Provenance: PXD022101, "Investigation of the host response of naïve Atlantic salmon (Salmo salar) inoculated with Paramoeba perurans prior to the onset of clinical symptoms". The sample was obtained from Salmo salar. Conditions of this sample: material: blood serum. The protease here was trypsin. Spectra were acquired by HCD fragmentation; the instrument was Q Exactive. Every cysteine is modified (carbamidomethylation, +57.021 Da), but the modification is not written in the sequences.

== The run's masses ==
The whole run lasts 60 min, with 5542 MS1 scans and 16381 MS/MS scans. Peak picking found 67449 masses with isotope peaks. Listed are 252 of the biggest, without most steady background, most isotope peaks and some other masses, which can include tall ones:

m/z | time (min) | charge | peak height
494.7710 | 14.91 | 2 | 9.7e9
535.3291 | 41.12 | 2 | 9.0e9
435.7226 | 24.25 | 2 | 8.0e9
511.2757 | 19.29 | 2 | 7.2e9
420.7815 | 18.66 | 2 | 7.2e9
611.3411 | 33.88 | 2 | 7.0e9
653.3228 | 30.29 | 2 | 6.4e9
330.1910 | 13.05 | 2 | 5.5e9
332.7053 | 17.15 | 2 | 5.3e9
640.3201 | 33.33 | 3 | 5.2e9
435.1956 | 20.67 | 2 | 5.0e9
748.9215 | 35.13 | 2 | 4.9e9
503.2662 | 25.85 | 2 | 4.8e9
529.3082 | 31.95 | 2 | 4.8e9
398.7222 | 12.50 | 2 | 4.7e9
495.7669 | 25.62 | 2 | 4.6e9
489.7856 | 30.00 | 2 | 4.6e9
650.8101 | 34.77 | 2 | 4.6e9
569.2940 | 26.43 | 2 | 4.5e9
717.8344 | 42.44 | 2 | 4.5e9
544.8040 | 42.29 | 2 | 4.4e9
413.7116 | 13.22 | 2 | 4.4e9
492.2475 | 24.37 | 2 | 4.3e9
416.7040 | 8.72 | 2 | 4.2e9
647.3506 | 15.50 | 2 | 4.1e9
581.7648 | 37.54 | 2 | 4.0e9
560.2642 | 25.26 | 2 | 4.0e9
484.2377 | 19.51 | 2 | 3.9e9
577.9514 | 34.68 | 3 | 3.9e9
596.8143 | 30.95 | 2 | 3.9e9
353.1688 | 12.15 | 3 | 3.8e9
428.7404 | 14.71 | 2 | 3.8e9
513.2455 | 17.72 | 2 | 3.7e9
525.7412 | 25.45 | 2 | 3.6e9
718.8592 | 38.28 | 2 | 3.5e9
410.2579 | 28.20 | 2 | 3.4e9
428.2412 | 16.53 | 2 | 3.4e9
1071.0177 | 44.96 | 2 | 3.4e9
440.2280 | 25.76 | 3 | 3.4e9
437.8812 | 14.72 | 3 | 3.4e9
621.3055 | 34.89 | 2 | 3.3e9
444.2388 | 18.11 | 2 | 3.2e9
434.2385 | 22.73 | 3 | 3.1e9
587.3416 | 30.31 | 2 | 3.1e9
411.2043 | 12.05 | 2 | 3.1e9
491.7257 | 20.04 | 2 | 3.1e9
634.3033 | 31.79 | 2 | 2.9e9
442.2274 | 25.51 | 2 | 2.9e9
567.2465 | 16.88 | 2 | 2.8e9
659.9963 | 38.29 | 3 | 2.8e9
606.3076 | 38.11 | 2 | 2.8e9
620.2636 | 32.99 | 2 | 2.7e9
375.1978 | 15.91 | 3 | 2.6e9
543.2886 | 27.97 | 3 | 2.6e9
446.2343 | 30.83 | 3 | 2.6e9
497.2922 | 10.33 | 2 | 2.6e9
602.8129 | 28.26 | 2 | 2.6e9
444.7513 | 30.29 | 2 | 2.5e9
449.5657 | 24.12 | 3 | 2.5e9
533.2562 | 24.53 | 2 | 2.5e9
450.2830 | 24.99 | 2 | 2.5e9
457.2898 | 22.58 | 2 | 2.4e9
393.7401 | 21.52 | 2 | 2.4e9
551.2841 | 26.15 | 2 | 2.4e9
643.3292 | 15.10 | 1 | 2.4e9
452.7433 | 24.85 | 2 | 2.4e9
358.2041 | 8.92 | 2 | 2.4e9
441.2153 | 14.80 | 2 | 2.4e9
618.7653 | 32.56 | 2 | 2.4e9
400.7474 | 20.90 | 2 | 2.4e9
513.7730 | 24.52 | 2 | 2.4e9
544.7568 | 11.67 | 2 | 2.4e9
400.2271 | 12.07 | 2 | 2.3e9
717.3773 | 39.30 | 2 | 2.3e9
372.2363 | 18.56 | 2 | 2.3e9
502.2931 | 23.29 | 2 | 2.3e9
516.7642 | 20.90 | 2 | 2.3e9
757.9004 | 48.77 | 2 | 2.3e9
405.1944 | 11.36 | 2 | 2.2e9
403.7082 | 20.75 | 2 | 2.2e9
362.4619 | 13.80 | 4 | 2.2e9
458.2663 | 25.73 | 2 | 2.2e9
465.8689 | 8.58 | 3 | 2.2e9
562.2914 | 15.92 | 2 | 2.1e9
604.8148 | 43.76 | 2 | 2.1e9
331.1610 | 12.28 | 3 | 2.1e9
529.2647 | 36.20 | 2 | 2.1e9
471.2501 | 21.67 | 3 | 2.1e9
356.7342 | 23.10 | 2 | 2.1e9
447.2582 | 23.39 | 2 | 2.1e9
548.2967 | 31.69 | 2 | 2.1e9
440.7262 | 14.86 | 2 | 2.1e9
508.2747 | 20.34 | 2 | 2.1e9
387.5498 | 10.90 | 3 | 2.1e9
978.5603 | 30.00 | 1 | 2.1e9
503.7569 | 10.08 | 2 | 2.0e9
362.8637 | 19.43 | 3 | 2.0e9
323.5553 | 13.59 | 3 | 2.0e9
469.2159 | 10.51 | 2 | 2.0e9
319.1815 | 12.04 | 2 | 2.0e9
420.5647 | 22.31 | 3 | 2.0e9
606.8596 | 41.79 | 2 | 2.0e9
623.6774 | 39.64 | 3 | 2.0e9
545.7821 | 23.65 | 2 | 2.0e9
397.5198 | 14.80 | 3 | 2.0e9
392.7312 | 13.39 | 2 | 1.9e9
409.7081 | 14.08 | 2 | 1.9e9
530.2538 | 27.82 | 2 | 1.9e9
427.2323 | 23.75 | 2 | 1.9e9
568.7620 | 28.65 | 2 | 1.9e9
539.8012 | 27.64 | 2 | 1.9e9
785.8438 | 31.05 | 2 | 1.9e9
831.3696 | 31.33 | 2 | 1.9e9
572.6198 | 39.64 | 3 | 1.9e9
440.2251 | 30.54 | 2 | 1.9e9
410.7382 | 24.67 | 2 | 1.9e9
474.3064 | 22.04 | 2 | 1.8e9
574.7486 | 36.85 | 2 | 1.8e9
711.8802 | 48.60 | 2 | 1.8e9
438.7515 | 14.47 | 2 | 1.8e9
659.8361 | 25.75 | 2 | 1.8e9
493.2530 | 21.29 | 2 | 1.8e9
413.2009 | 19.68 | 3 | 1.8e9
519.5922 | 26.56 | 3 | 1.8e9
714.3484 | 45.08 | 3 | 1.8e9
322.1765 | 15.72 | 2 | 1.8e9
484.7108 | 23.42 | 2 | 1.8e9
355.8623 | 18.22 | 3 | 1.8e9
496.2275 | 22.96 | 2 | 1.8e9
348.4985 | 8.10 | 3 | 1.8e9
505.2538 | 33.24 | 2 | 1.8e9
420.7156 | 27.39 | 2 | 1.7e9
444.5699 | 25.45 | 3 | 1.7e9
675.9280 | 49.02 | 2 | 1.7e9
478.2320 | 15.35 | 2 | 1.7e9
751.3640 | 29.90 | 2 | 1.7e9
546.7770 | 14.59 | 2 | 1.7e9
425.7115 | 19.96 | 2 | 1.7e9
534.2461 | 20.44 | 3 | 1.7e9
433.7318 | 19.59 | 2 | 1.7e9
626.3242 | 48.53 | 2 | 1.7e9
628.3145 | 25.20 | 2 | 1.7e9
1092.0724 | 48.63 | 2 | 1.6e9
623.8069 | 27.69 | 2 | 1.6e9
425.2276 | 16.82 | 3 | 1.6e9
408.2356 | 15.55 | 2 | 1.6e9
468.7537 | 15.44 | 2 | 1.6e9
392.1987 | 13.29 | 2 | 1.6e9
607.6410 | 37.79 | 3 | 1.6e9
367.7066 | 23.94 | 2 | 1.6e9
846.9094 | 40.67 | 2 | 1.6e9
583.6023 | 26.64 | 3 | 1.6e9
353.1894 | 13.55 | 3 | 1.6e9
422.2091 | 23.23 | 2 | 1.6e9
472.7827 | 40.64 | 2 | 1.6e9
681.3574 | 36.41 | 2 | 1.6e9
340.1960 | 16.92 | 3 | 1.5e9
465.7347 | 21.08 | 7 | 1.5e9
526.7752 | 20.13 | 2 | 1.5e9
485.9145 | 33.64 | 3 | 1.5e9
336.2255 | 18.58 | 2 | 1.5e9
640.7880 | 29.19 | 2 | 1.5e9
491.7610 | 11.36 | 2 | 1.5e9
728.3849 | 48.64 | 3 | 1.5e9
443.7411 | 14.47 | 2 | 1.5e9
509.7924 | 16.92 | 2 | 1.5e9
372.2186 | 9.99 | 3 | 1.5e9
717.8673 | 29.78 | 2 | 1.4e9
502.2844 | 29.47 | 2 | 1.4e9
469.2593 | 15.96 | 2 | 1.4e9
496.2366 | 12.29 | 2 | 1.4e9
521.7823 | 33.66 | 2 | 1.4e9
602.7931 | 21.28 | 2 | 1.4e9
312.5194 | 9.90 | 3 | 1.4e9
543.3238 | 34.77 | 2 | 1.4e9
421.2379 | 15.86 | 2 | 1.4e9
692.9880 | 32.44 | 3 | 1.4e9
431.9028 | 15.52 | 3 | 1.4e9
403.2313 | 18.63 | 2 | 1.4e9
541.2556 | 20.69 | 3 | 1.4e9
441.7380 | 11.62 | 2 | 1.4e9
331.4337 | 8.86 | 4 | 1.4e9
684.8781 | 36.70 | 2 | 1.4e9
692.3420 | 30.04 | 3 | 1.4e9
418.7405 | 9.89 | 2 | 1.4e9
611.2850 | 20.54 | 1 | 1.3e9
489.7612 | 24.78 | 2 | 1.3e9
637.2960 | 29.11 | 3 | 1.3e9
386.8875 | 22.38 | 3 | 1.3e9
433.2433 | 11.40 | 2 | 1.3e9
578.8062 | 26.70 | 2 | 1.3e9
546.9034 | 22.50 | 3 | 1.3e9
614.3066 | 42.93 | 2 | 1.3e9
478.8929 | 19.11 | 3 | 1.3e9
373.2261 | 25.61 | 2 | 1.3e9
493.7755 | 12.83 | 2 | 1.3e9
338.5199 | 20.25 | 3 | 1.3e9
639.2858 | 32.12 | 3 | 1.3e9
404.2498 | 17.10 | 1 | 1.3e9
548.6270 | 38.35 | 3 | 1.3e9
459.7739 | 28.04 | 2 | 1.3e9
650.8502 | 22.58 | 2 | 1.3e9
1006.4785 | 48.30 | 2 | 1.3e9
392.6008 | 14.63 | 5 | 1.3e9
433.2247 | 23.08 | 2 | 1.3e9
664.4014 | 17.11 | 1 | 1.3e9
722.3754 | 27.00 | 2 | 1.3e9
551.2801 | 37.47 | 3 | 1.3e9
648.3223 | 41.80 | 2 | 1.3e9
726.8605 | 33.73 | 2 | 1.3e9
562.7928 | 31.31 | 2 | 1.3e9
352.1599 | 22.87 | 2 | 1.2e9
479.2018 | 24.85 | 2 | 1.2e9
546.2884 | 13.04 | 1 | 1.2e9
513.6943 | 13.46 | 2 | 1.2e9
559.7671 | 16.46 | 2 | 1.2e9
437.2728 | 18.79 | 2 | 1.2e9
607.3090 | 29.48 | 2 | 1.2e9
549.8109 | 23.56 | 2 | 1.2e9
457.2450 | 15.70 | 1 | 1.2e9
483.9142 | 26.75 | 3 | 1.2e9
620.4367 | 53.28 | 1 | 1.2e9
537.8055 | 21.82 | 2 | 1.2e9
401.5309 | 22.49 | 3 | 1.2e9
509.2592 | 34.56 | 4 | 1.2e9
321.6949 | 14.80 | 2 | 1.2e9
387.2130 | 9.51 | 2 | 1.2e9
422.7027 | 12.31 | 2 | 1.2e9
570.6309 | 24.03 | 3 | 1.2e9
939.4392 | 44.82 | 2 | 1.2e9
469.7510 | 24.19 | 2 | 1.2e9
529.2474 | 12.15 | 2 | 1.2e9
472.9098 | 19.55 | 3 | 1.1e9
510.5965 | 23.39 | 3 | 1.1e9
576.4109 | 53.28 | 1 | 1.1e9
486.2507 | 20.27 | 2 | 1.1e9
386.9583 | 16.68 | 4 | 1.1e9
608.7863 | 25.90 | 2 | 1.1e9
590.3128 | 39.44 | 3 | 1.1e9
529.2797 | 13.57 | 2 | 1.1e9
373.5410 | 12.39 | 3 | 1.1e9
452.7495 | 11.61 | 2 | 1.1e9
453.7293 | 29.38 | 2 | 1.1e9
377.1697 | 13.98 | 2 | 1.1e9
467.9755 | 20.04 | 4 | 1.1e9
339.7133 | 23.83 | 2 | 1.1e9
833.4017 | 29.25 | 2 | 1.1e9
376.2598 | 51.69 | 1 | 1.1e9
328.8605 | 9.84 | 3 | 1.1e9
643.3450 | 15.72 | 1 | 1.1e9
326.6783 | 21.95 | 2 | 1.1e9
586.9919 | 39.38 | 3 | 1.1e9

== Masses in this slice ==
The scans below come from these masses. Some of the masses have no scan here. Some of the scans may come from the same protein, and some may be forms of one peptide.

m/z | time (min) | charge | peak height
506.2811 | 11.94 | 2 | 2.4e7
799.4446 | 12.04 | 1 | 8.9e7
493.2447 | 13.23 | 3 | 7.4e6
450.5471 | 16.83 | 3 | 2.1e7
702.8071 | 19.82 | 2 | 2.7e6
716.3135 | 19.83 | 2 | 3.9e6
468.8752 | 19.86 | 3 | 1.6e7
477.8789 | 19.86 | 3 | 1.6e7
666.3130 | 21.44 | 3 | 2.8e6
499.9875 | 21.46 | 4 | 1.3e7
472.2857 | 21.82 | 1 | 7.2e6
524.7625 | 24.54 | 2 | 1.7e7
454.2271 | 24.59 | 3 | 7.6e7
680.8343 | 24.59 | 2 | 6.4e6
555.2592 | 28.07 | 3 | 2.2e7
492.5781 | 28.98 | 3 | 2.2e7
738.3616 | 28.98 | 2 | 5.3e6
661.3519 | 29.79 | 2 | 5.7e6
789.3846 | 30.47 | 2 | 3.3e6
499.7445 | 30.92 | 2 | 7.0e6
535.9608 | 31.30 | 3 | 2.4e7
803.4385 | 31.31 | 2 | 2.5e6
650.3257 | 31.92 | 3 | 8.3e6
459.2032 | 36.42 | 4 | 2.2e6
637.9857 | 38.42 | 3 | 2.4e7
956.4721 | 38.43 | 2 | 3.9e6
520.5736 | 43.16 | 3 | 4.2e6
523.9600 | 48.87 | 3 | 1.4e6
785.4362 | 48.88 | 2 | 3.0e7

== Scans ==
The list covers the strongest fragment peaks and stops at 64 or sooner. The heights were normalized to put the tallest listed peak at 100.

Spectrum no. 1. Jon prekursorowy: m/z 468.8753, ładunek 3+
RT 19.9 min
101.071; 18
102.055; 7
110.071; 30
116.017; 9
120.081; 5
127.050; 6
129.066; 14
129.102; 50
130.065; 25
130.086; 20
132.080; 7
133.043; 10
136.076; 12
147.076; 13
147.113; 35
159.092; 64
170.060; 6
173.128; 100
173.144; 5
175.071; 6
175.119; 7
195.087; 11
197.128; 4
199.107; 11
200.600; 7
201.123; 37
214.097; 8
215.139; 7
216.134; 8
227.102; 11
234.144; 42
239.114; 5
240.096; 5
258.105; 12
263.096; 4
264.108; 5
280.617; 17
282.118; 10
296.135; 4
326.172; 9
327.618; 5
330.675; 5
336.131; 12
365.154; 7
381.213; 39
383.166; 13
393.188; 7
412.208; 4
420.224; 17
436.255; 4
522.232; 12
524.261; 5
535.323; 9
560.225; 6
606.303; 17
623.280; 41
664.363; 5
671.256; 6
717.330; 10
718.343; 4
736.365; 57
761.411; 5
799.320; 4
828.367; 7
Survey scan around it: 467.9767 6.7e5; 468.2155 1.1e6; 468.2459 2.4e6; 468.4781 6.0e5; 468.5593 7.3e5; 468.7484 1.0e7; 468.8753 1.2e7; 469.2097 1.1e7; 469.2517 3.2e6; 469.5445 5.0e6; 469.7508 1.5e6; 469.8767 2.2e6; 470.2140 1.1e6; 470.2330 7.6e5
Peptide call: SGHTCQQWWSK (secure, 99%)
Peak annotations: 147.113: y1 | 234.144: y2 | 420.224: y3 | 606.303: y4 | 282.118: b3 | 383.166: b4 | 671.256: b6 | 336.131: b6^2 | 799.320: b7 | 129.102: y1-H2O | 130.086: y1-NH3 | 216.134: y2-H2O | 717.330: y5-NH3 | 127.050: b2-H2O | 264.108: b3-H2O | 365.154: b4-H2O | 263.096: b5-H2O^2 | 327.618: b6-NH3^2 | 296.135: int(GHT) | 101.071: Imm-Q | 110.071: Imm-H | 133.043: Imm-C(cam) | 159.092: Imm-W

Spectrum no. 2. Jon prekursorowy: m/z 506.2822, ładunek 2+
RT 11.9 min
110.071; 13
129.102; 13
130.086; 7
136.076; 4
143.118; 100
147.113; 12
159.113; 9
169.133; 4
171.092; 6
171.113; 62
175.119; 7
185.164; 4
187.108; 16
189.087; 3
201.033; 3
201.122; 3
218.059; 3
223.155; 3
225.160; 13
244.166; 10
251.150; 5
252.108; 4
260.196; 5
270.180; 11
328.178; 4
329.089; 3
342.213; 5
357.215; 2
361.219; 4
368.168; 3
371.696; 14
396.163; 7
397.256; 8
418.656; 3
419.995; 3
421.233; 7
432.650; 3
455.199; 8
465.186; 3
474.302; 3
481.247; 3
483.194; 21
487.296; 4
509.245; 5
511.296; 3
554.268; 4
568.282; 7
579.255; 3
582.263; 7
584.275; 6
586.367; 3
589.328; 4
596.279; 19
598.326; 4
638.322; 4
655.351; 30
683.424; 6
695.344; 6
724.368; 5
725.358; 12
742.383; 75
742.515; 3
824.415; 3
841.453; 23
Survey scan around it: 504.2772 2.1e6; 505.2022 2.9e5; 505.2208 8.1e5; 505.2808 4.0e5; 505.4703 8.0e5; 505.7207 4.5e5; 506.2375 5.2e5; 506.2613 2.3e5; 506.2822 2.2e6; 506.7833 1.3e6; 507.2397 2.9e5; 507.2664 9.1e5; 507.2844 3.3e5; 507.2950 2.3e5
Peptide call: GLVSGSNHIK (secure, 99%)
Peak annotations: 147.113: y1 | 260.196: y2 | 397.256: y3 | 511.296: y4 | 598.326: y5 | 655.351: y6 | 328.178: y6^2 | 742.383: y7 | 371.696: y7^2 | 841.453: y8 | 421.233: y8^2 | 171.113: b2 | 270.180: b3 | 357.215: b4 | 129.102: y1-H2O | 130.086: y1-NH3 | 638.322: y6-NH3 | 724.368: y7-H2O | 725.358: y7-NH3 | 824.415: y8-NH3 | 368.168: b8-NH3^2 | 143.118: a2 | 159.113: int(VS-CO) | 187.108: int(VS) | 223.155: int(HI-CO) | 251.150: int(HI) | 252.108: int(NH) | 396.163: int(GSNH) | 110.071: Imm-H

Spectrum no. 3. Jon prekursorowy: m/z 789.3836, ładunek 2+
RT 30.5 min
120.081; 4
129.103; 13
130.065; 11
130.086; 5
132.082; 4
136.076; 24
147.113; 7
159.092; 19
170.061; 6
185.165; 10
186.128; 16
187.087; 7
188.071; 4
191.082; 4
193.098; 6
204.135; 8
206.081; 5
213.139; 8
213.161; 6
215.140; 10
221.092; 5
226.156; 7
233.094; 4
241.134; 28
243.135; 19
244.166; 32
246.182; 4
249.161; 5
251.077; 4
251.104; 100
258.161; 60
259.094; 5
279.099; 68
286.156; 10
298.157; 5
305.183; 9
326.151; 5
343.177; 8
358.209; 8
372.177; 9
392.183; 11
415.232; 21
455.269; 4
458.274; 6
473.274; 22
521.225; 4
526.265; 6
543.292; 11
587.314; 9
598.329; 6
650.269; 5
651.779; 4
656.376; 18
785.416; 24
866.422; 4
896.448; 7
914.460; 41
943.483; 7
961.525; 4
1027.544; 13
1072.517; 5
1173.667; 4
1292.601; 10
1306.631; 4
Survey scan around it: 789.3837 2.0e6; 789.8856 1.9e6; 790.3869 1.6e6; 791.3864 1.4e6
Peptide call: WVGYEENLNPATGK (secure, 99%)
Peak annotations: 147.113: y1 | 204.135: y2 | 305.183: y3 | 473.274: y5 | 587.314: y6 | 943.483: y9 | 1072.517: y10 | 1292.601: y12 | 286.156: b2 | 343.177: b3 | 129.103: y1-H2O | 130.086: y1-NH3 | 358.209: y4-H2O | 455.269: y5-H2O | 258.161: a2 | 136.076: Imm-Y | 159.092: Imm-W

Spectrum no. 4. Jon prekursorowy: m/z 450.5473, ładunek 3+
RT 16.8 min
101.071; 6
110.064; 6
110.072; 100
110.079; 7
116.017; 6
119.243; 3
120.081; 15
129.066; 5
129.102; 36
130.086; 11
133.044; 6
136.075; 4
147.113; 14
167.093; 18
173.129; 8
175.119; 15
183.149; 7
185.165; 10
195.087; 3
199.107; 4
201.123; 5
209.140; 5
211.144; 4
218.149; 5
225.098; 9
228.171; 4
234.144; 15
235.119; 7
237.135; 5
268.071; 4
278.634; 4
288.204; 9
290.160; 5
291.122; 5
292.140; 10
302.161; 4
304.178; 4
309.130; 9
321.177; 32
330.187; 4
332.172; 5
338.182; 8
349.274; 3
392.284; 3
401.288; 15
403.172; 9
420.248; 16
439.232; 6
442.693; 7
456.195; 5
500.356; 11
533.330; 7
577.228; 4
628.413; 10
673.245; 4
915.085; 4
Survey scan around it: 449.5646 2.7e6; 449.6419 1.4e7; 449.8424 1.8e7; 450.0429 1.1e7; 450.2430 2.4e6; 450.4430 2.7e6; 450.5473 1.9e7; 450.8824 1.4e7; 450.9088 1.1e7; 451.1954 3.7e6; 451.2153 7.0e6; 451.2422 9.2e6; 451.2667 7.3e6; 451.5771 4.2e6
Peptide call: GNHFCGGSLVSSK (secure, 99%)
Peak annotations: 147.113: y1 | 234.144: y2 | 321.177: y3 | 420.248: y4 | 533.330: y5 | 309.130: b3 | 456.195: b4 | 673.245: b6 | 129.102: y1-H2O | 130.086: y1-NH3 | 330.187: y7-H2O^2 | 291.122: b3-H2O | 173.129: int(SL-CO) | 201.123: int(SL) | 110.072: Imm-H | 120.081: Imm-F | 133.044: Imm-C(cam)

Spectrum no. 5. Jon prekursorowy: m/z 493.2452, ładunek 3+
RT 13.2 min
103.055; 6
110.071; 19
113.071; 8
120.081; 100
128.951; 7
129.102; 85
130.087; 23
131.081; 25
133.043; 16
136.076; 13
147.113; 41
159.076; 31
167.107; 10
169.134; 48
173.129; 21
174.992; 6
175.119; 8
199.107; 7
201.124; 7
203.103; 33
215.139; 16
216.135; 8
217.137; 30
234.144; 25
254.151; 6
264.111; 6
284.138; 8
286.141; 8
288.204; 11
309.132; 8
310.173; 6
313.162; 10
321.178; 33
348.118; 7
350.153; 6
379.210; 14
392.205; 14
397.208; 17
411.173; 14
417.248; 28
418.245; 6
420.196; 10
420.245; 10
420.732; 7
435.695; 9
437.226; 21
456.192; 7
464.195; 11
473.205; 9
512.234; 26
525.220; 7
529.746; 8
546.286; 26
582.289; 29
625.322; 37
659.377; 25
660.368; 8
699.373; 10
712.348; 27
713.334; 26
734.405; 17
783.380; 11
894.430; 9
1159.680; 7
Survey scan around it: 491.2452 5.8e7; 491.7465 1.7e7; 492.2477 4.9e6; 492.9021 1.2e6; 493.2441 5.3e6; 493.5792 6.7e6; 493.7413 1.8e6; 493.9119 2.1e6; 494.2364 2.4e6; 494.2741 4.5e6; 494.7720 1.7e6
Compared with scan 4, this peptide measures about 128.09 Da heavier. The peaks in common include scan 4's y1, y2, y3 and y4. Moved by the same mass: scan 4's b3 to 437.226 (b4 here).
Peptide call: KGNHFCGGSLVSSK (secure, 99%)
Peak annotations: 147.113: y1 | 234.144: y2 | 321.178: y3 | 420.245: y4 | 734.405: y8 | 894.430: y9 | 437.226: b4 | 473.205: b9^2 | 529.746: b10^2 | 129.102: y1-H2O | 130.087: y1-NH3 | 216.135: y2-H2O | 659.377: y7-H2O | 420.196: b4-NH3 | 284.138: b5-NH3^2 | 464.195: b9-H2O^2 | 309.132: int(GNH) | 110.071: Imm-H | 120.081: Imm-F | 133.043: Imm-C(cam)

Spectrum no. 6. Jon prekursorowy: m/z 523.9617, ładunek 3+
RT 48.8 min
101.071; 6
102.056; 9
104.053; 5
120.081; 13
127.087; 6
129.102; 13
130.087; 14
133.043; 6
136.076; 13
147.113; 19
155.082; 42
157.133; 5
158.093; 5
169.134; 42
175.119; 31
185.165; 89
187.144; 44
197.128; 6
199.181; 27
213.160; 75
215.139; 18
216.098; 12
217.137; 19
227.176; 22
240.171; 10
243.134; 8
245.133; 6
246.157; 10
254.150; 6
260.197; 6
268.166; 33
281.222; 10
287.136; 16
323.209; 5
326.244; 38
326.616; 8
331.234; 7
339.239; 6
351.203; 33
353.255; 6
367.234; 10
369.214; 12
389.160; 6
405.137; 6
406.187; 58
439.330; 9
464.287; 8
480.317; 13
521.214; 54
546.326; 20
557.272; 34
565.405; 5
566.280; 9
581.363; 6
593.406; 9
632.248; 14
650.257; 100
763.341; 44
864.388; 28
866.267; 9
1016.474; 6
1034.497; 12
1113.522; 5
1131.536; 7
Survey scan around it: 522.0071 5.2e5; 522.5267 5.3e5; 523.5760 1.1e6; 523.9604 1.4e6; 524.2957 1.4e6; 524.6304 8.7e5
Peptide call: VLILPGLTLEDCAR (secure, 99%)
Peak annotations: 175.119: y1 | 246.157: y2 | 406.187: y3 | 521.214: y4 | 650.257: y5 | 763.341: y6 | 864.388: y7 | 1034.497: y9 | 566.280: y10^2 | 213.160: b2 | 326.244: b3 | 439.330: b4 | 593.406: b6 | 158.093: y1-NH3 | 389.160: y3-NH3 | 632.248: y5-H2O | 557.272: y10-H2O^2 | 185.165: a2 | 565.405: a6 | 127.087: int(PG-CO) | 155.082: int(PG) | 187.144: int(LT-CO) | 197.128: int(LT-H2O) | 199.181: int(LI-CO) | 215.139: int(LT) | 227.176: int(LI) | 243.134: int(LE) | 268.166: int(LPG) | 369.214: int(PGLT) | 102.056: Imm-E | 133.043: Imm-C(cam)

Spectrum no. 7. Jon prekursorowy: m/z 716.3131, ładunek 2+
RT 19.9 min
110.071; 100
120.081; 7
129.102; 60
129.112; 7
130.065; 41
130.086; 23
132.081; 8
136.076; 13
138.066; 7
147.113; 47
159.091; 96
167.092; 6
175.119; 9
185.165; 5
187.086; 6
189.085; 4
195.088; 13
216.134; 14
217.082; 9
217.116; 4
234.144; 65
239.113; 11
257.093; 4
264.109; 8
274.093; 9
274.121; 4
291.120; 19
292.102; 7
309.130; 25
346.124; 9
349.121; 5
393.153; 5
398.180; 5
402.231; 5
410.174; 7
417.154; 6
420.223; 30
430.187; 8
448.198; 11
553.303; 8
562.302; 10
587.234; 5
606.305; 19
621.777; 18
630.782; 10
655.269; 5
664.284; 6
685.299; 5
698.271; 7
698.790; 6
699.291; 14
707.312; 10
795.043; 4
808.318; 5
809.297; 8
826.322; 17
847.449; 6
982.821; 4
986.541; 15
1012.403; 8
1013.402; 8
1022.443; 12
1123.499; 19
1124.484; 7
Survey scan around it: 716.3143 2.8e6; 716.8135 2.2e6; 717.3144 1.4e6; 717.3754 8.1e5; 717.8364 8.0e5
Peptide call: NGHTCQQWWSK (secure, 99%)
Peak annotations: 147.113: y1 | 234.144: y2 | 420.223: y3 | 606.305: y4 | 1022.443: y7 | 1123.499: y8 | 630.782: y9^2 | 309.130: b3 | 410.174: b4 | 698.271: b6 | 826.322: b7 | 1012.403: b8 | 129.102: y1-H2O | 130.086: y1-NH3 | 216.134: y2-H2O | 217.116: y2-NH3 | 621.777: y9-H2O^2 | 291.120: b3-H2O | 292.102: b3-NH3 | 393.153: b4-NH3 | 808.318: b7-H2O | 809.297: b7-NH3 | 707.312: precursor-H2O^2 | 167.092: int(GH-CO) | 195.088: int(GH) | 239.113: int(HT) | 417.154: int(CQQ) | 110.071: Imm-H | 159.091: Imm-W | 1013.402: b8 iso1

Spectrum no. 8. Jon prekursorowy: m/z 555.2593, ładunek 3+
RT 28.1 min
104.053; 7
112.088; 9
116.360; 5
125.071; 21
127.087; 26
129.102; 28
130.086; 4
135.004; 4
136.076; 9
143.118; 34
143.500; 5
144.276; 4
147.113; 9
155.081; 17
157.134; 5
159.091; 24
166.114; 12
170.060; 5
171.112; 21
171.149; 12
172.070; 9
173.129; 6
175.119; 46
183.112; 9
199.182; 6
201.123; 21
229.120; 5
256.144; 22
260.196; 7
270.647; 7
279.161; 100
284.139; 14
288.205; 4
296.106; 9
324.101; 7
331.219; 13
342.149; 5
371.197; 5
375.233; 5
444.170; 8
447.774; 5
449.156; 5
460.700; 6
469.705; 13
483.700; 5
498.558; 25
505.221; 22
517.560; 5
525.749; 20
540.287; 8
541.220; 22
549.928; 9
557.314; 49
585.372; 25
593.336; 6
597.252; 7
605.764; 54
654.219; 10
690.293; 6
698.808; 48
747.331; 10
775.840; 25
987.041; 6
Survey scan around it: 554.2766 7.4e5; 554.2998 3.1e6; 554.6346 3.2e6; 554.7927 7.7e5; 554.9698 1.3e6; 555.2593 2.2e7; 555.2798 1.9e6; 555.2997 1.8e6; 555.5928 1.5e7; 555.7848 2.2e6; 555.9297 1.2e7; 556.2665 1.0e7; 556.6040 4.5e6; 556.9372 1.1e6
Peptide call: IGPWCYTNDPERR (secure, 99%)
Peak annotations: 175.119: y1 | 331.219: y2 | 166.114: y2^2 | 557.314: y4 | 279.161: y4^2 | 525.749: y8^2 | 605.764: y9^2 | 698.808: y10^2 | 747.331: y11^2 | 498.558: y11^3 | 775.840: y12^2 | 517.560: y12^3 | 171.112: b2 | 540.287: y4-NH3 | 270.647: y4-NH3^2 | 597.252: y9-NH3^2 | 690.293: y10-NH3^2 | 143.118: a2 | 127.087: int(GP-CO) | 155.081: int(GP) | 256.144: int(PW-CO) | 284.139: int(PW) | 296.106: int(CY-CO) | 324.101: int(CY) | 444.170: int(PWC) | 112.088: Imm-R-NH3 | 136.076: Imm-Y | 159.091: Imm-W

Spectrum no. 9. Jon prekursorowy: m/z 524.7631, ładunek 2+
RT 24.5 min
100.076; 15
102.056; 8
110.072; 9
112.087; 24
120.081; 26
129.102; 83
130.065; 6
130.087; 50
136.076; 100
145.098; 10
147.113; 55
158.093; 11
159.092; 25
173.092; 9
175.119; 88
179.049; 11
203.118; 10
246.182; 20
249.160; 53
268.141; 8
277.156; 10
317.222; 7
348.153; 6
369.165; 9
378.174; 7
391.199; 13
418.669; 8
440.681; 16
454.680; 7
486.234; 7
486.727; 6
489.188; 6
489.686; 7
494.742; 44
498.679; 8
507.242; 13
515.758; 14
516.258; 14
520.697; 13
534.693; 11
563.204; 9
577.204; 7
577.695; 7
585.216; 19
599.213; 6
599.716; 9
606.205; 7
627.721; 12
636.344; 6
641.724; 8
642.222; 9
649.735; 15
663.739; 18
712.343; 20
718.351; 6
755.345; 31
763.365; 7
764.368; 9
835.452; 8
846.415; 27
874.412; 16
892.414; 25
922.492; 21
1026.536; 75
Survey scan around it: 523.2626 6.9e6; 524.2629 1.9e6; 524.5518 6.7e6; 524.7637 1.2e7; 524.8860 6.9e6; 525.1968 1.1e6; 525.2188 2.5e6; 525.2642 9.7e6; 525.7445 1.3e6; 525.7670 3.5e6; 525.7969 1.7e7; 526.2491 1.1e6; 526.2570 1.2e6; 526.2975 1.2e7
Peptide call: no reliable match

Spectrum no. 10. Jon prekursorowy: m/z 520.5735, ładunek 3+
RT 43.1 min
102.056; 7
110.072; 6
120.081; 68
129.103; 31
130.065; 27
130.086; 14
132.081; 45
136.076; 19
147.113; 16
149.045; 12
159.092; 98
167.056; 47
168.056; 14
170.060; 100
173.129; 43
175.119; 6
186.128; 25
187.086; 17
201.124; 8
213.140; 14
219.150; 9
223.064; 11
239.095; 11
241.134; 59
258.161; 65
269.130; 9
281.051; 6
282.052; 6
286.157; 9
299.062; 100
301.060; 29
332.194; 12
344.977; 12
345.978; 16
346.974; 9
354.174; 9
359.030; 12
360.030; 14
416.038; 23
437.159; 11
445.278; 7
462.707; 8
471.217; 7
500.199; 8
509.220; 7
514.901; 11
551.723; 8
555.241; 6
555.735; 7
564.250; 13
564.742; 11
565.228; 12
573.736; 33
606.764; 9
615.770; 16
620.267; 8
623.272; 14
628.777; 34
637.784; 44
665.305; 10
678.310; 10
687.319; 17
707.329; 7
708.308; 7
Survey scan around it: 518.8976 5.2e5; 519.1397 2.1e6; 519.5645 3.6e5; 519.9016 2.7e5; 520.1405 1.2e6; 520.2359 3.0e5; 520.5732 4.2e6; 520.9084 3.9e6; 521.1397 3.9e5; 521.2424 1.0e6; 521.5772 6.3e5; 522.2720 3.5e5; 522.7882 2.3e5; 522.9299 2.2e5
Peptide call: WVFGETDELIGQK with a calcium ion in place of two protons (+37.947 Da) (unlocalised) (probable, 90%)
Peak annotations: 147.113: y1 | 332.194: y3 | 445.278: y4 | 471.217: y8^2 | 564.250: y10^2 | 637.784: y11^2 | 687.319: y12^2 | 286.157: b2 | 129.103: y1-H2O | 130.086: y1-NH3 | 354.174: y6-H2O^2 | 462.707: y8-NH3^2 | 555.241: y10-H2O^2 | 555.735: y10-NH3^2 | 628.777: y11-H2O^2 | 678.310: y12-H2O^2 | 258.161: a2 | 514.901: precursor-NH3^3 | 102.056: Imm-E | 120.081: Imm-F | 159.092: Imm-W

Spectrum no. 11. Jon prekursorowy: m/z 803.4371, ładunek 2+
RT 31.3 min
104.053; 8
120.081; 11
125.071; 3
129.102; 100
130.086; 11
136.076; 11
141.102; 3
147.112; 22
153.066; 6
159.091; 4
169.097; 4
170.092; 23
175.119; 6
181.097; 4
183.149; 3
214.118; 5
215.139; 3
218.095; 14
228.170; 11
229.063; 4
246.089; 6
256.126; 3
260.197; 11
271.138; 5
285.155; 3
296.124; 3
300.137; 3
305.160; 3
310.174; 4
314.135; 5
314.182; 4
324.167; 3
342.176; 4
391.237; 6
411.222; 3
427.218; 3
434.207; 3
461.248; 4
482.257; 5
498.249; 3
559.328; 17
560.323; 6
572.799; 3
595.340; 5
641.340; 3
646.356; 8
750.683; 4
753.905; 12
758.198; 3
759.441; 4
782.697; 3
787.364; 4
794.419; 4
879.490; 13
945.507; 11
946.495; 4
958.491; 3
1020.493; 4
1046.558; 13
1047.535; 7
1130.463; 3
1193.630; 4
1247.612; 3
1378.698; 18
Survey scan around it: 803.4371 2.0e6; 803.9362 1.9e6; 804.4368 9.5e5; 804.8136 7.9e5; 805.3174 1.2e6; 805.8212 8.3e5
Peptide call: VKGGAFTGEISPAMIK (secure, 99%)
Peak annotations: 147.112: y1 | 260.197: y2 | 391.237: y3 | 559.328: y5 | 646.356: y6 | 759.441: y7 | 945.507: y9 | 1046.558: y10 | 1193.630: y11 | 1378.698: y14 | 753.905: y15^2 | 228.170: b2 | 560.323: b6 | 1047.535: b11 | 572.799: b12^2 | 129.102: y1-H2O | 130.086: y1-NH3 | 1247.612: y12-NH3 | 794.419: precursor-H2O^2 | 300.137: int(PAM) | 314.182: int(KGGA) | 427.218: int(EISP) | 104.053: Imm-M | 120.081: Imm-F

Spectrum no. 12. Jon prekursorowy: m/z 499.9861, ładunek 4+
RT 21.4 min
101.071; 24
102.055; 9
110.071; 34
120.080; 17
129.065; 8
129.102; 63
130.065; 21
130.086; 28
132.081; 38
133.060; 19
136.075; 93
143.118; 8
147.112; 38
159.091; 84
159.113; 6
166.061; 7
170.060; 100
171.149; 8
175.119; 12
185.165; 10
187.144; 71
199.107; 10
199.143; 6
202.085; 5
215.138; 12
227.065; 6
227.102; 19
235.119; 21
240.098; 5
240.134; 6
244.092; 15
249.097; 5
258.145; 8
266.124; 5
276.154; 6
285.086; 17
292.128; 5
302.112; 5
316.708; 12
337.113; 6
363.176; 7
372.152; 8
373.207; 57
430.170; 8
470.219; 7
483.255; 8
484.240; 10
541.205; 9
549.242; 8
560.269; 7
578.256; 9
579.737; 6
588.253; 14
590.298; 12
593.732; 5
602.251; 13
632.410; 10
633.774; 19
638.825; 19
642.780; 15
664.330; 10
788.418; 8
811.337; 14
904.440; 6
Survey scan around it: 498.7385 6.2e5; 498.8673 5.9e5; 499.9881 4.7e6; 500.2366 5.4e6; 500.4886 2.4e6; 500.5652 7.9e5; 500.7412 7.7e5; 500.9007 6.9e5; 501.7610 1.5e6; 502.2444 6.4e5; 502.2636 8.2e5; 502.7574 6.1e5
Peptide call: WDQQYPHQHIYQPEK (secure, 99%)
Peak annotations: 147.112: y1 | 276.154: y2 | 373.207: y3 | 664.330: y5 | 590.298: y9^2 | 638.825: y10^2 | 302.112: b2 | 430.170: b3 | 129.102: y1-H2O | 130.086: y1-NH3 | 258.145: y2-H2O | 483.255: y4-H2O | 484.240: y4-NH3 | 541.205: b4-NH3 | 602.251: b9-NH3^2 | 363.176: int(PHQ) | 372.152: int(DQQ) | 101.071: Imm-Q | 102.055: Imm-E | 110.071: Imm-H | 136.075: Imm-Y | 159.091: Imm-W

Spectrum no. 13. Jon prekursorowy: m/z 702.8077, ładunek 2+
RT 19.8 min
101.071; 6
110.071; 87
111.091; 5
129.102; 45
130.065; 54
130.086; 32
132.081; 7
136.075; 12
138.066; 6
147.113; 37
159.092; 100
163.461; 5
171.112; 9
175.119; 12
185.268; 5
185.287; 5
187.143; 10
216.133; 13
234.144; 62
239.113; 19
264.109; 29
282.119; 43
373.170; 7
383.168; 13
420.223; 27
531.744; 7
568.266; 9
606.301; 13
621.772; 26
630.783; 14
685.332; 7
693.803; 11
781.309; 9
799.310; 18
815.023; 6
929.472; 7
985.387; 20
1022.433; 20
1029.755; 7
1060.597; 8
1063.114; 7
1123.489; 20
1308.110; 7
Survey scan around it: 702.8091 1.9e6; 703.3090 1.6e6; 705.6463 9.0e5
The same neutral mass as scan 1, at another charge and at about the same time. The peaks in common include that scan's b3, b4, b7, y1, y2, y3 and y4.
Peptide call: SGHTCQQWWSK (secure, 99%)
Peak annotations: 147.113: y1 | 234.144: y2 | 420.223: y3 | 606.301: y4 | 1022.433: y7 | 1123.489: y8 | 630.783: y9^2 | 282.119: b3 | 383.168: b4 | 799.310: b7 | 985.387: b8 | 129.102: y1-H2O | 130.086: y1-NH3 | 216.133: y2-H2O | 621.772: y9-H2O^2 | 264.109: b3-H2O | 781.309: b7-H2O | 693.803: precursor-H2O^2 | 239.113: int(HT) | 101.071: Imm-Q | 110.071: Imm-H | 159.092: Imm-W

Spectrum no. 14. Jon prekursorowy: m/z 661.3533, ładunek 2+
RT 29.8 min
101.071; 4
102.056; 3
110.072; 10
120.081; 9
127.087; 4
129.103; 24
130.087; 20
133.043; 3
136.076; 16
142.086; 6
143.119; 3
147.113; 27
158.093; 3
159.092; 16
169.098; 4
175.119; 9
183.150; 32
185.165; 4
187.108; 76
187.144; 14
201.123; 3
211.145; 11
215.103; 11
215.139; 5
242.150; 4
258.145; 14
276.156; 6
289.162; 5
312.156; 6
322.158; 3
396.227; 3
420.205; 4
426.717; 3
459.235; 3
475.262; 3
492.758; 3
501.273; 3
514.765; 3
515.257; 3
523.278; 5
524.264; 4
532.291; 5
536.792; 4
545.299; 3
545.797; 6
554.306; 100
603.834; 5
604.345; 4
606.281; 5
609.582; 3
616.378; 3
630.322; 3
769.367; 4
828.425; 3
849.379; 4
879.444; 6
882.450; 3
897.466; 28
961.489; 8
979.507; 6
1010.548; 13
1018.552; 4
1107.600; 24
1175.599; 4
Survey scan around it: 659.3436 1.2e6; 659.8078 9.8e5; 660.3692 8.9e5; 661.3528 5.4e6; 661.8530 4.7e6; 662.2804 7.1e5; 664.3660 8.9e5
Peptide call: none found

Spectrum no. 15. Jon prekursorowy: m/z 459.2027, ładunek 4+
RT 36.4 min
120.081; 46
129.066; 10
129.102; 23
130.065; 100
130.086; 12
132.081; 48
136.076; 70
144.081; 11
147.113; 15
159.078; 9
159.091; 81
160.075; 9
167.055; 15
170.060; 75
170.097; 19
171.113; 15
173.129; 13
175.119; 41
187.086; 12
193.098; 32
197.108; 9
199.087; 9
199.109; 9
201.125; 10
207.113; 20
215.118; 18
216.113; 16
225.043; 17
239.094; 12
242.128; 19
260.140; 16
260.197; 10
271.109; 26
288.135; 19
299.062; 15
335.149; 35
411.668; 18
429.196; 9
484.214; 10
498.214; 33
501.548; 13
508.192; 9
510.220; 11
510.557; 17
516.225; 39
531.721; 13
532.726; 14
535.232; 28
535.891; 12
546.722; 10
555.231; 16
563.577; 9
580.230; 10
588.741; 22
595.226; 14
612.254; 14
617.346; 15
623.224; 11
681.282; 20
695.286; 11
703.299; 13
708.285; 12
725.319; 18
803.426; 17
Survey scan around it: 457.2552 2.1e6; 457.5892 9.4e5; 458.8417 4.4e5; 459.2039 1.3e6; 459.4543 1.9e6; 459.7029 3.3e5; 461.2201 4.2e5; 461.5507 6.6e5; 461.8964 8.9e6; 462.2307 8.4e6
Peptide call: WTPTATNGLELNYCR, carrying a calcium ion in place of two protons (+37.947 Da) at an undetermined site (probable, 90%)
Peak annotations: 175.119: y1 | 335.149: y2 | 498.214: y3 | 612.254: y4 | 531.721: y8^2 | 588.741: y9^2 | 725.319: y12^2 | 288.135: b2 | 595.226: y4-NH3 | 580.230: y9-NH3^2 | 260.140: a2 | 136.076: Imm-Y | 159.091: Imm-W

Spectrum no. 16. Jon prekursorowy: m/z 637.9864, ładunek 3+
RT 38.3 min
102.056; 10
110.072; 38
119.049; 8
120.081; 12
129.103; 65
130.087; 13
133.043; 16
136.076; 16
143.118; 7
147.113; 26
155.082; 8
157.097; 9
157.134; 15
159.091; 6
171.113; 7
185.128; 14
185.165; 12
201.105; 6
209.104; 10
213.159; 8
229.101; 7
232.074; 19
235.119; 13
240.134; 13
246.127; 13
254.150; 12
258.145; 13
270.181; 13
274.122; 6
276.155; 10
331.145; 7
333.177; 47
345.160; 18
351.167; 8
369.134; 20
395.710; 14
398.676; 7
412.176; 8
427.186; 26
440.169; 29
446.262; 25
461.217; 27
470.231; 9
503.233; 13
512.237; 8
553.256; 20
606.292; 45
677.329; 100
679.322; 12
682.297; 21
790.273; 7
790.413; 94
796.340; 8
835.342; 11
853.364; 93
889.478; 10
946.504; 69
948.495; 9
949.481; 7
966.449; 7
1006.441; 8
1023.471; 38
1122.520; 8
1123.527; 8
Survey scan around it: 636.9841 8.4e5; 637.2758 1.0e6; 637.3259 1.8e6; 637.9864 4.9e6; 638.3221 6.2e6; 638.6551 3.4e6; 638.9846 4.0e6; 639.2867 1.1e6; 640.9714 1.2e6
Peptide call: CAHALENGLGVIACIGEK (secure, 99%)
Peak annotations: 147.113: y1 | 276.155: y2 | 333.177: y3 | 446.262: y4 | 606.292: y5 | 677.329: y6 | 790.413: y7 | 395.710: y7^2 | 889.478: y8 | 946.504: y9 | 232.074: b2 | 369.134: b3 | 440.169: b4 | 553.256: b5 | 682.297: b6 | 796.340: b7 | 398.676: b7^2 | 853.364: b8 | 427.186: b8^2 | 966.449: b9 | 1023.471: b10 | 512.237: b10^2 | 129.103: y1-H2O | 130.087: y1-NH3 | 258.145: y2-H2O | 1006.441: b10-NH3 | 503.233: b10-H2O^2 | 133.043: a1 | 412.176: a4 | 143.118: int(GL-CO) | 157.097: int(GV) | 157.134: int(AL-CO) | 171.113: int(GL) | 185.128: int(AL) | 185.165: int(VI-CO) | 209.104: int(AH) | 213.159: int(VI) | 246.127: int(CI-CO) | 270.181: int(LGV) | 274.122: int(CI) | 331.145: int(CIG) | 345.160: int(IAC) | 102.056: Imm-E | 110.072: Imm-H

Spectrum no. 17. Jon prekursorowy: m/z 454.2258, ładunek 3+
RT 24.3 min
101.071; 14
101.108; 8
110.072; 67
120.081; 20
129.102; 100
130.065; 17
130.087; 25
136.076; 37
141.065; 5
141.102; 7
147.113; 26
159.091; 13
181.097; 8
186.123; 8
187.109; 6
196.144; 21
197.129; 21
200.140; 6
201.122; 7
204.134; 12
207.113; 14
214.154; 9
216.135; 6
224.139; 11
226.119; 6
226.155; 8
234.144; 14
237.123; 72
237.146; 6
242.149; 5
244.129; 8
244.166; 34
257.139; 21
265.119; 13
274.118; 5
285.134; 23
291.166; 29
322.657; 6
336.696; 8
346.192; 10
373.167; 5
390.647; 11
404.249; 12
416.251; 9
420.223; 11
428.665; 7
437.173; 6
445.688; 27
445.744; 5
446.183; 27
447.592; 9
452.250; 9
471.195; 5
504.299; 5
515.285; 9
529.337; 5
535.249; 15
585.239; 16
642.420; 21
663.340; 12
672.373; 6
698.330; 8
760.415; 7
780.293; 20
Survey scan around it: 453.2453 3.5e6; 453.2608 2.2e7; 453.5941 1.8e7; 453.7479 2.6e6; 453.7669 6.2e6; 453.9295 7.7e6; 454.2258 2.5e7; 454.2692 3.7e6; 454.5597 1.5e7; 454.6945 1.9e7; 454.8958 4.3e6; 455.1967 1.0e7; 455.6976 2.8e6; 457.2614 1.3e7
Peptide call: HFADNIKDWSK (secure, 99%)
Peak annotations: 147.113: y1 | 234.144: y2 | 420.223: y3 | 535.249: y4 | 663.340: y5 | 445.744: y7^2 | 285.134: b2 | 471.195: b4 | 585.239: b5 | 698.330: b6 | 129.102: y1-H2O | 130.087: y1-NH3 | 216.135: y2-H2O | 257.139: a2 | 101.108: Imm-K | 110.072: Imm-H | 120.081: Imm-F | 159.091: Imm-W

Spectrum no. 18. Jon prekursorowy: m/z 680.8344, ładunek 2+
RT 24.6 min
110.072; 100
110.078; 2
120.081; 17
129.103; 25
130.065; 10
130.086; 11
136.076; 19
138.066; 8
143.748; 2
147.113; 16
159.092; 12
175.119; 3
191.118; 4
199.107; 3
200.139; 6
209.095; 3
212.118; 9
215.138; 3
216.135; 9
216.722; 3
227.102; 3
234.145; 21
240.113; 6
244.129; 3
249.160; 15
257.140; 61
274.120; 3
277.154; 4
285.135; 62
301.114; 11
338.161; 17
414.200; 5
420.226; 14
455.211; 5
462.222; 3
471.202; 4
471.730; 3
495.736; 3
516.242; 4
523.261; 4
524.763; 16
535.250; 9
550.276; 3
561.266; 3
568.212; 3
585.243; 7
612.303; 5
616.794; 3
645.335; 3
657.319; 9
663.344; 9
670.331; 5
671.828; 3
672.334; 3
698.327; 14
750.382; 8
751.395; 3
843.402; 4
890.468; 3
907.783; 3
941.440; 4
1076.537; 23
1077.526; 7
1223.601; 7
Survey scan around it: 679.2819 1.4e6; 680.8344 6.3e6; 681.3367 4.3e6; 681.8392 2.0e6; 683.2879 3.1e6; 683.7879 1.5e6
The same neutral mass as scan 17, at another charge and at about the same time. Shared peaks include scan 17's b4, b5, b6, y1, y2, y3, y4 and y5.
Peptide call: HFADNIKDWSK (secure, 99%)
Peak annotations: 147.113: y1 | 234.145: y2 | 420.226: y3 | 535.250: y4 | 663.344: y5 | 890.468: y7 | 1076.537: y9 | 1223.601: y10 | 612.303: y10^2 | 285.135: b2 | 471.202: b4 | 585.243: b5 | 698.327: b6 | 941.440: b8 | 129.103: y1-H2O | 130.086: y1-NH3 | 216.135: y2-H2O | 645.335: y5-H2O | 338.161: b3-H2O | 568.212: b5-NH3 | 462.222: b8-H2O^2 | 257.140: a2 | 670.331: a6 | 671.828: precursor-H2O^2 | 672.334: precursor-NH3^2 | 244.129: int(KD) | 274.120: int(WS) | 301.114: int(ADN) | 414.200: int(ADNI) | 110.072: Imm-H | 120.081: Imm-F | 159.092: Imm-W

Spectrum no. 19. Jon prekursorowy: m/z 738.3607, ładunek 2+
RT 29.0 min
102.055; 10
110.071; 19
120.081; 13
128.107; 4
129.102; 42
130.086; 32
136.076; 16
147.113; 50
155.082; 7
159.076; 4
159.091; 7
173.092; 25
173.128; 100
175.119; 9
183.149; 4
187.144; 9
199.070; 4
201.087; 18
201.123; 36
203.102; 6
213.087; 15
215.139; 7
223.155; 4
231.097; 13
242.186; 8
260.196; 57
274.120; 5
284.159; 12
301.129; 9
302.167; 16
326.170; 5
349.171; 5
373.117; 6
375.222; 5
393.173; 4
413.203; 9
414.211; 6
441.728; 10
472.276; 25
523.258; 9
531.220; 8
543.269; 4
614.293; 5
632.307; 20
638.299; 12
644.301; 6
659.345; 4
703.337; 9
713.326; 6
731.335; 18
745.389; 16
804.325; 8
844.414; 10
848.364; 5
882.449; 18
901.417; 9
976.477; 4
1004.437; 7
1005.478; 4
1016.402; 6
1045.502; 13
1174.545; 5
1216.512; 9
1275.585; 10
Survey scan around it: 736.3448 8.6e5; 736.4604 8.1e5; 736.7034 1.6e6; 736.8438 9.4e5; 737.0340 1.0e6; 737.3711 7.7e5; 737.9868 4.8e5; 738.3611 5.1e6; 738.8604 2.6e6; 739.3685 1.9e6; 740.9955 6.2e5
Peptide call: SLTEYHICPDLK (uncertain, 50%) or SITEYHICPDLK (uncertain, 50%)
The I/L forms fit the peaks equally well.
Peak annotations (best match): 147.113: y1 | 260.196: y2 | 375.222: y3 | 472.276: y4 | 632.307: y5 | 745.389: y6 | 882.449: y7 | 441.728: y7^2 | 1045.502: y8 | 523.258: y8^2 | 1174.545: y9 | 1275.585: y10 | 638.299: y10^2 | 201.123: b2 | 302.167: b3 | 731.335: b6 | 844.414: b7 | 1004.437: b8 | 1216.512: b10 | 129.102: y1-H2O | 130.086: y1-NH3 | 242.186: y2-H2O | 614.293: y5-H2O | 284.159: b3-H2O | 413.203: b4-H2O | 713.326: b6-H2O | 173.128: a2 | 703.337: a6 | 187.144: int(LT-CO) | 203.102: int(TE-CO) | 213.087: int(PD) | 215.139: int(LT) | 231.097: int(TE) | 274.120: int(IC) | 301.129: int(YH) | 326.170: int(PDL) | 373.117: int(CPD) | 414.211: int(YHI) | 531.220: int(TEYH) | 102.055: Imm-E | 110.071: Imm-H | 136.076: Imm-Y

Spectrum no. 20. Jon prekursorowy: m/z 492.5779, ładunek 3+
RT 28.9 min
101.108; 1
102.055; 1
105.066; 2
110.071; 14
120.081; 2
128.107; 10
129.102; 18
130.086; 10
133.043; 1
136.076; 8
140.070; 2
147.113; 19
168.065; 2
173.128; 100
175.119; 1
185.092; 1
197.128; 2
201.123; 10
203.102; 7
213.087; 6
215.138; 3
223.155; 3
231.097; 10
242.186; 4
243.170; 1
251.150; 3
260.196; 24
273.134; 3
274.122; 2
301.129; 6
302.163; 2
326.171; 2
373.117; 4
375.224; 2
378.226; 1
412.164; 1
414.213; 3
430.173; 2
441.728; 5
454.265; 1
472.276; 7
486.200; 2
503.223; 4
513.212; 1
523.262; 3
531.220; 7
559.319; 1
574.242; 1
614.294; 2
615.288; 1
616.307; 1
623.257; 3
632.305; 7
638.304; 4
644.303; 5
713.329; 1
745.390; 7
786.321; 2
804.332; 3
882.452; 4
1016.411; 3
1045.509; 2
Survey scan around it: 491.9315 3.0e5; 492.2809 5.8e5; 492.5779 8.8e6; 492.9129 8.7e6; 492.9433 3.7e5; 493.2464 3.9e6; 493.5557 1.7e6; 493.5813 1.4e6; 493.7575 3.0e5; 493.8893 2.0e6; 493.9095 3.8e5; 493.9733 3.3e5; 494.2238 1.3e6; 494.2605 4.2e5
Peptide call: SLTEYHICPDLK (uncertain, 50%) or SITEYHICPDLK (uncertain, 50%)
The I/L forms fit the peaks equally well.
Peak annotations (best match): 147.113: y1 | 260.196: y2 | 375.224: y3 | 472.276: y4 | 632.305: y5 | 745.390: y6 | 882.452: y7 | 441.728: y7^2 | 1045.509: y8 | 523.262: y8^2 | 638.304: y10^2 | 201.123: b2 | 129.102: y1-H2O | 130.086: y1-NH3 | 242.186: y2-H2O | 243.170: y2-NH3 | 454.265: y4-H2O | 614.294: y5-H2O | 713.329: b6-H2O | 173.128: a2 | 185.092: int(PD-CO) | 197.128: int(LT-H2O) | 203.102: int(TE-CO) | 213.087: int(PD) | 215.138: int(LT) | 223.155: int(HI-CO) | 231.097: int(TE) | 251.150: int(HI) | 273.134: int(YH-CO) | 274.122: int(IC) | 301.129: int(YH) | 326.171: int(PDL) | 373.117: int(CPD) | 414.213: int(YHI) | 430.173: int(EYH) | 486.200: int(ICPD) | 531.220: int(TEYH) | 574.242: int(YHIC) | 101.108: Imm-K | 102.055: Imm-E | 110.071: Imm-H | 133.043: Imm-C(cam) | 136.076: Imm-Y

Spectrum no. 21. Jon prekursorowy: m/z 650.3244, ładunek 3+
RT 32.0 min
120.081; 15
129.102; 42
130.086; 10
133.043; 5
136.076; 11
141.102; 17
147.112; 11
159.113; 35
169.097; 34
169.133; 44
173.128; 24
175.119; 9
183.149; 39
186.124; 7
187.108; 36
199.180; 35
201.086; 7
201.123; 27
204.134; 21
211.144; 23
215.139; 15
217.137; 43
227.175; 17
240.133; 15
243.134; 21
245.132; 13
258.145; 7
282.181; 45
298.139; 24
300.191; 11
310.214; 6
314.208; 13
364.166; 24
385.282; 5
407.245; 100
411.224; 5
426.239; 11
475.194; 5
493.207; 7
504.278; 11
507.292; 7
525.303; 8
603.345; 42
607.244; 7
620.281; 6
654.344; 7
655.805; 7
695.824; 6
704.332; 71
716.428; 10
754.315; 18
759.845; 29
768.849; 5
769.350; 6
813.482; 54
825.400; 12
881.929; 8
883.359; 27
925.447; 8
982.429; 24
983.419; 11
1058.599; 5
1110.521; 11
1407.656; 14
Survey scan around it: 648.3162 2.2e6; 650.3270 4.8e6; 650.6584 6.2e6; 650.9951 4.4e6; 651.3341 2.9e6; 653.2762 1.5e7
Peptide call: VSIIEPAEKVEFNECGK (secure, 99%)
Peak annotations: 147.112: y1 | 204.134: y2 | 364.166: y3 | 493.207: y4 | 607.244: y5 | 754.315: y6 | 883.359: y7 | 982.429: y8 | 1110.521: y9 | 620.281: y10^2 | 655.805: y11^2 | 1407.656: y12 | 704.332: y12^2 | 768.849: y13^2 | 825.400: y14^2 | 881.929: y15^2 | 925.447: y16^2 | 187.108: b2 | 300.191: b3 | 129.102: y1-H2O | 130.086: y1-NH3 | 186.124: y2-H2O | 475.194: y4-H2O | 695.824: y12-NH3^2 | 759.845: y13-H2O^2 | 169.097: b2-H2O | 282.181: b3-H2O | 525.303: b10-NH3^2 | 159.113: a2 | 173.128: int(SI-CO) | 199.180: int(II-CO) | 201.086: int(AE) | 201.123: int(SI) | 215.139: int(IE-CO) | 227.175: int(II) | 240.133: int(EK-H2O) | 243.134: int(IE) | 258.145: int(EK) | 298.139: int(EPA) | 314.208: int(SII) | 411.224: int(IEPA) | 504.278: int(KVEF) | 654.344: int(PAEKVE) | 120.081: Imm-F | 133.043: Imm-C(cam) | 769.350: y13^2 iso1

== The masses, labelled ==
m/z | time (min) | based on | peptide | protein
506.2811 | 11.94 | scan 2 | GLVSGSNHIK | pgm1
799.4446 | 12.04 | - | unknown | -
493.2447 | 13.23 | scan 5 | KGNHFCGGSLVSSK | Hepatocyte growth factor-like protein isoform X1 (A0A1S3LE48)
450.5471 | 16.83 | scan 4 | GNHFCGGSLVSSK | Hepatocyte growth factor-like protein isoform X1 (A0A1S3LE48)
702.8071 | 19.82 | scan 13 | SGHTCQQWWSK | Hepatocyte growth factor-like protein isoform X1 (A0A1S3LE48)
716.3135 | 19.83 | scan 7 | NGHTCQQWWSK | a variant or close relative of Hepatocyte growth factor-like protein isoform X1 (A0A1S3LE48)
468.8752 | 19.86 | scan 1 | SGHTCQQWWSK | Hepatocyte growth factor-like protein isoform X1 (A0A1S3LE48)
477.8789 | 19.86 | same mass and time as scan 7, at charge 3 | NGHTCQQWWSK | a variant or close relative of Hepatocyte growth factor-like protein isoform X1 (A0A1S3LE48)
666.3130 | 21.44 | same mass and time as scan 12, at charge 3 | WDQQYPHQHIYQPEK | Hepatocyte growth factor-like protein isoform X1 (A0A1S3LE48)
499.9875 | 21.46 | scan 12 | WDQQYPHQHIYQPEK | Hepatocyte growth factor-like protein isoform X1 (A0A1S3LE48)
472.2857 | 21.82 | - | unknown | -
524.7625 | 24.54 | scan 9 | unknown | -
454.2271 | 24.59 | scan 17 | HFADNIKDWSK | Triosephosphate isomerase (A0A1S3P5Q0)
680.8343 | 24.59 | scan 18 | HFADNIKDWSK | Triosephosphate isomerase (A0A1S3P5Q0)
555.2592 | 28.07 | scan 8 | IGPWCYTNDPERR | a variant or close relative of Hepatocyte growth factor-like protein isoform X1 (A0A1S3LE48)
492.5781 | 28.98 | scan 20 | SLTEYHICPDLK (I or L uncertain) | pgm1
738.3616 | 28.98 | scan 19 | SLTEYHICPDLK (I or L uncertain) | pgm1
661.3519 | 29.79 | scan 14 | unknown | -
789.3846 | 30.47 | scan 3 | WVGYEENLNPATGK | Anion exchange protein (A0ABM3EJV8)
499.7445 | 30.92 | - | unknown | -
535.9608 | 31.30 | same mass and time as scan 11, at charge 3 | VKGGAFTGEISPAMIK | Triosephosphate isomerase (A0A1S3P5Q0)
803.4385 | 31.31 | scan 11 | VKGGAFTGEISPAMIK | Triosephosphate isomerase (A0A1S3P5Q0)
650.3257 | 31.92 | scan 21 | VSIIEPAEKVEFNECGK | a variant or close relative of Hepatocyte growth factor-like protein isoform X1 (A0A1S3LE48)
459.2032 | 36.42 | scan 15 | WTPTATNGLELNYCR and a calcium ion in place of two protons (+37.947 Da), position not fixed by the fragments | Hepatocyte growth factor-like protein isoform X1 (A0A1S3LE48)
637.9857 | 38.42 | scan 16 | CAHALENGLGVIACIGEK | Triosephosphate isomerase (A0A1S3P5Q0)
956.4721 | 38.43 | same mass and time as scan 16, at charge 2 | CAHALENGLGVIACIGEK | Triosephosphate isomerase (A0A1S3P5Q0)
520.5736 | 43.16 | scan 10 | WVFGETDELIGQK, carrying a calcium ion in place of two protons (+37.947 Da) at an undetermined site | Triosephosphate isomerase (A0A1S3P5Q0)
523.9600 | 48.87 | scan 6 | VLILPGLTLEDCAR | Hepatocyte growth factor-like protein isoform X1 (A0A1S3LE48)
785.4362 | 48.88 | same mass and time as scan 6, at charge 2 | VLILPGLTLEDCAR | Hepatocyte growth factor-like protein isoform X1 (A0A1S3LE48)

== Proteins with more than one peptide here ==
- Scans 1, 4, 5, 6, 7, 8, 12, 13, 15 and 21: 9 peptides of Hepatocyte growth factor-like protein isoform X1 (LOC106566001, A0A1S3LE48) or of its close relatives.
- Scans 2, 19 and 20: 2 peptides of Phosphoglucomutase-1 (pgm1, B5DG72). These scans cover residues 153-164 and 209-218 of its 561 residues.
- Scans 10, 11, 16, 17 and 18: 4 peptides of Triosephosphate isomerase (LOC106583351, A0A1S3P5Q0). These scans cover residues 68-83, 99-129 and 148-158 of its 247 residues.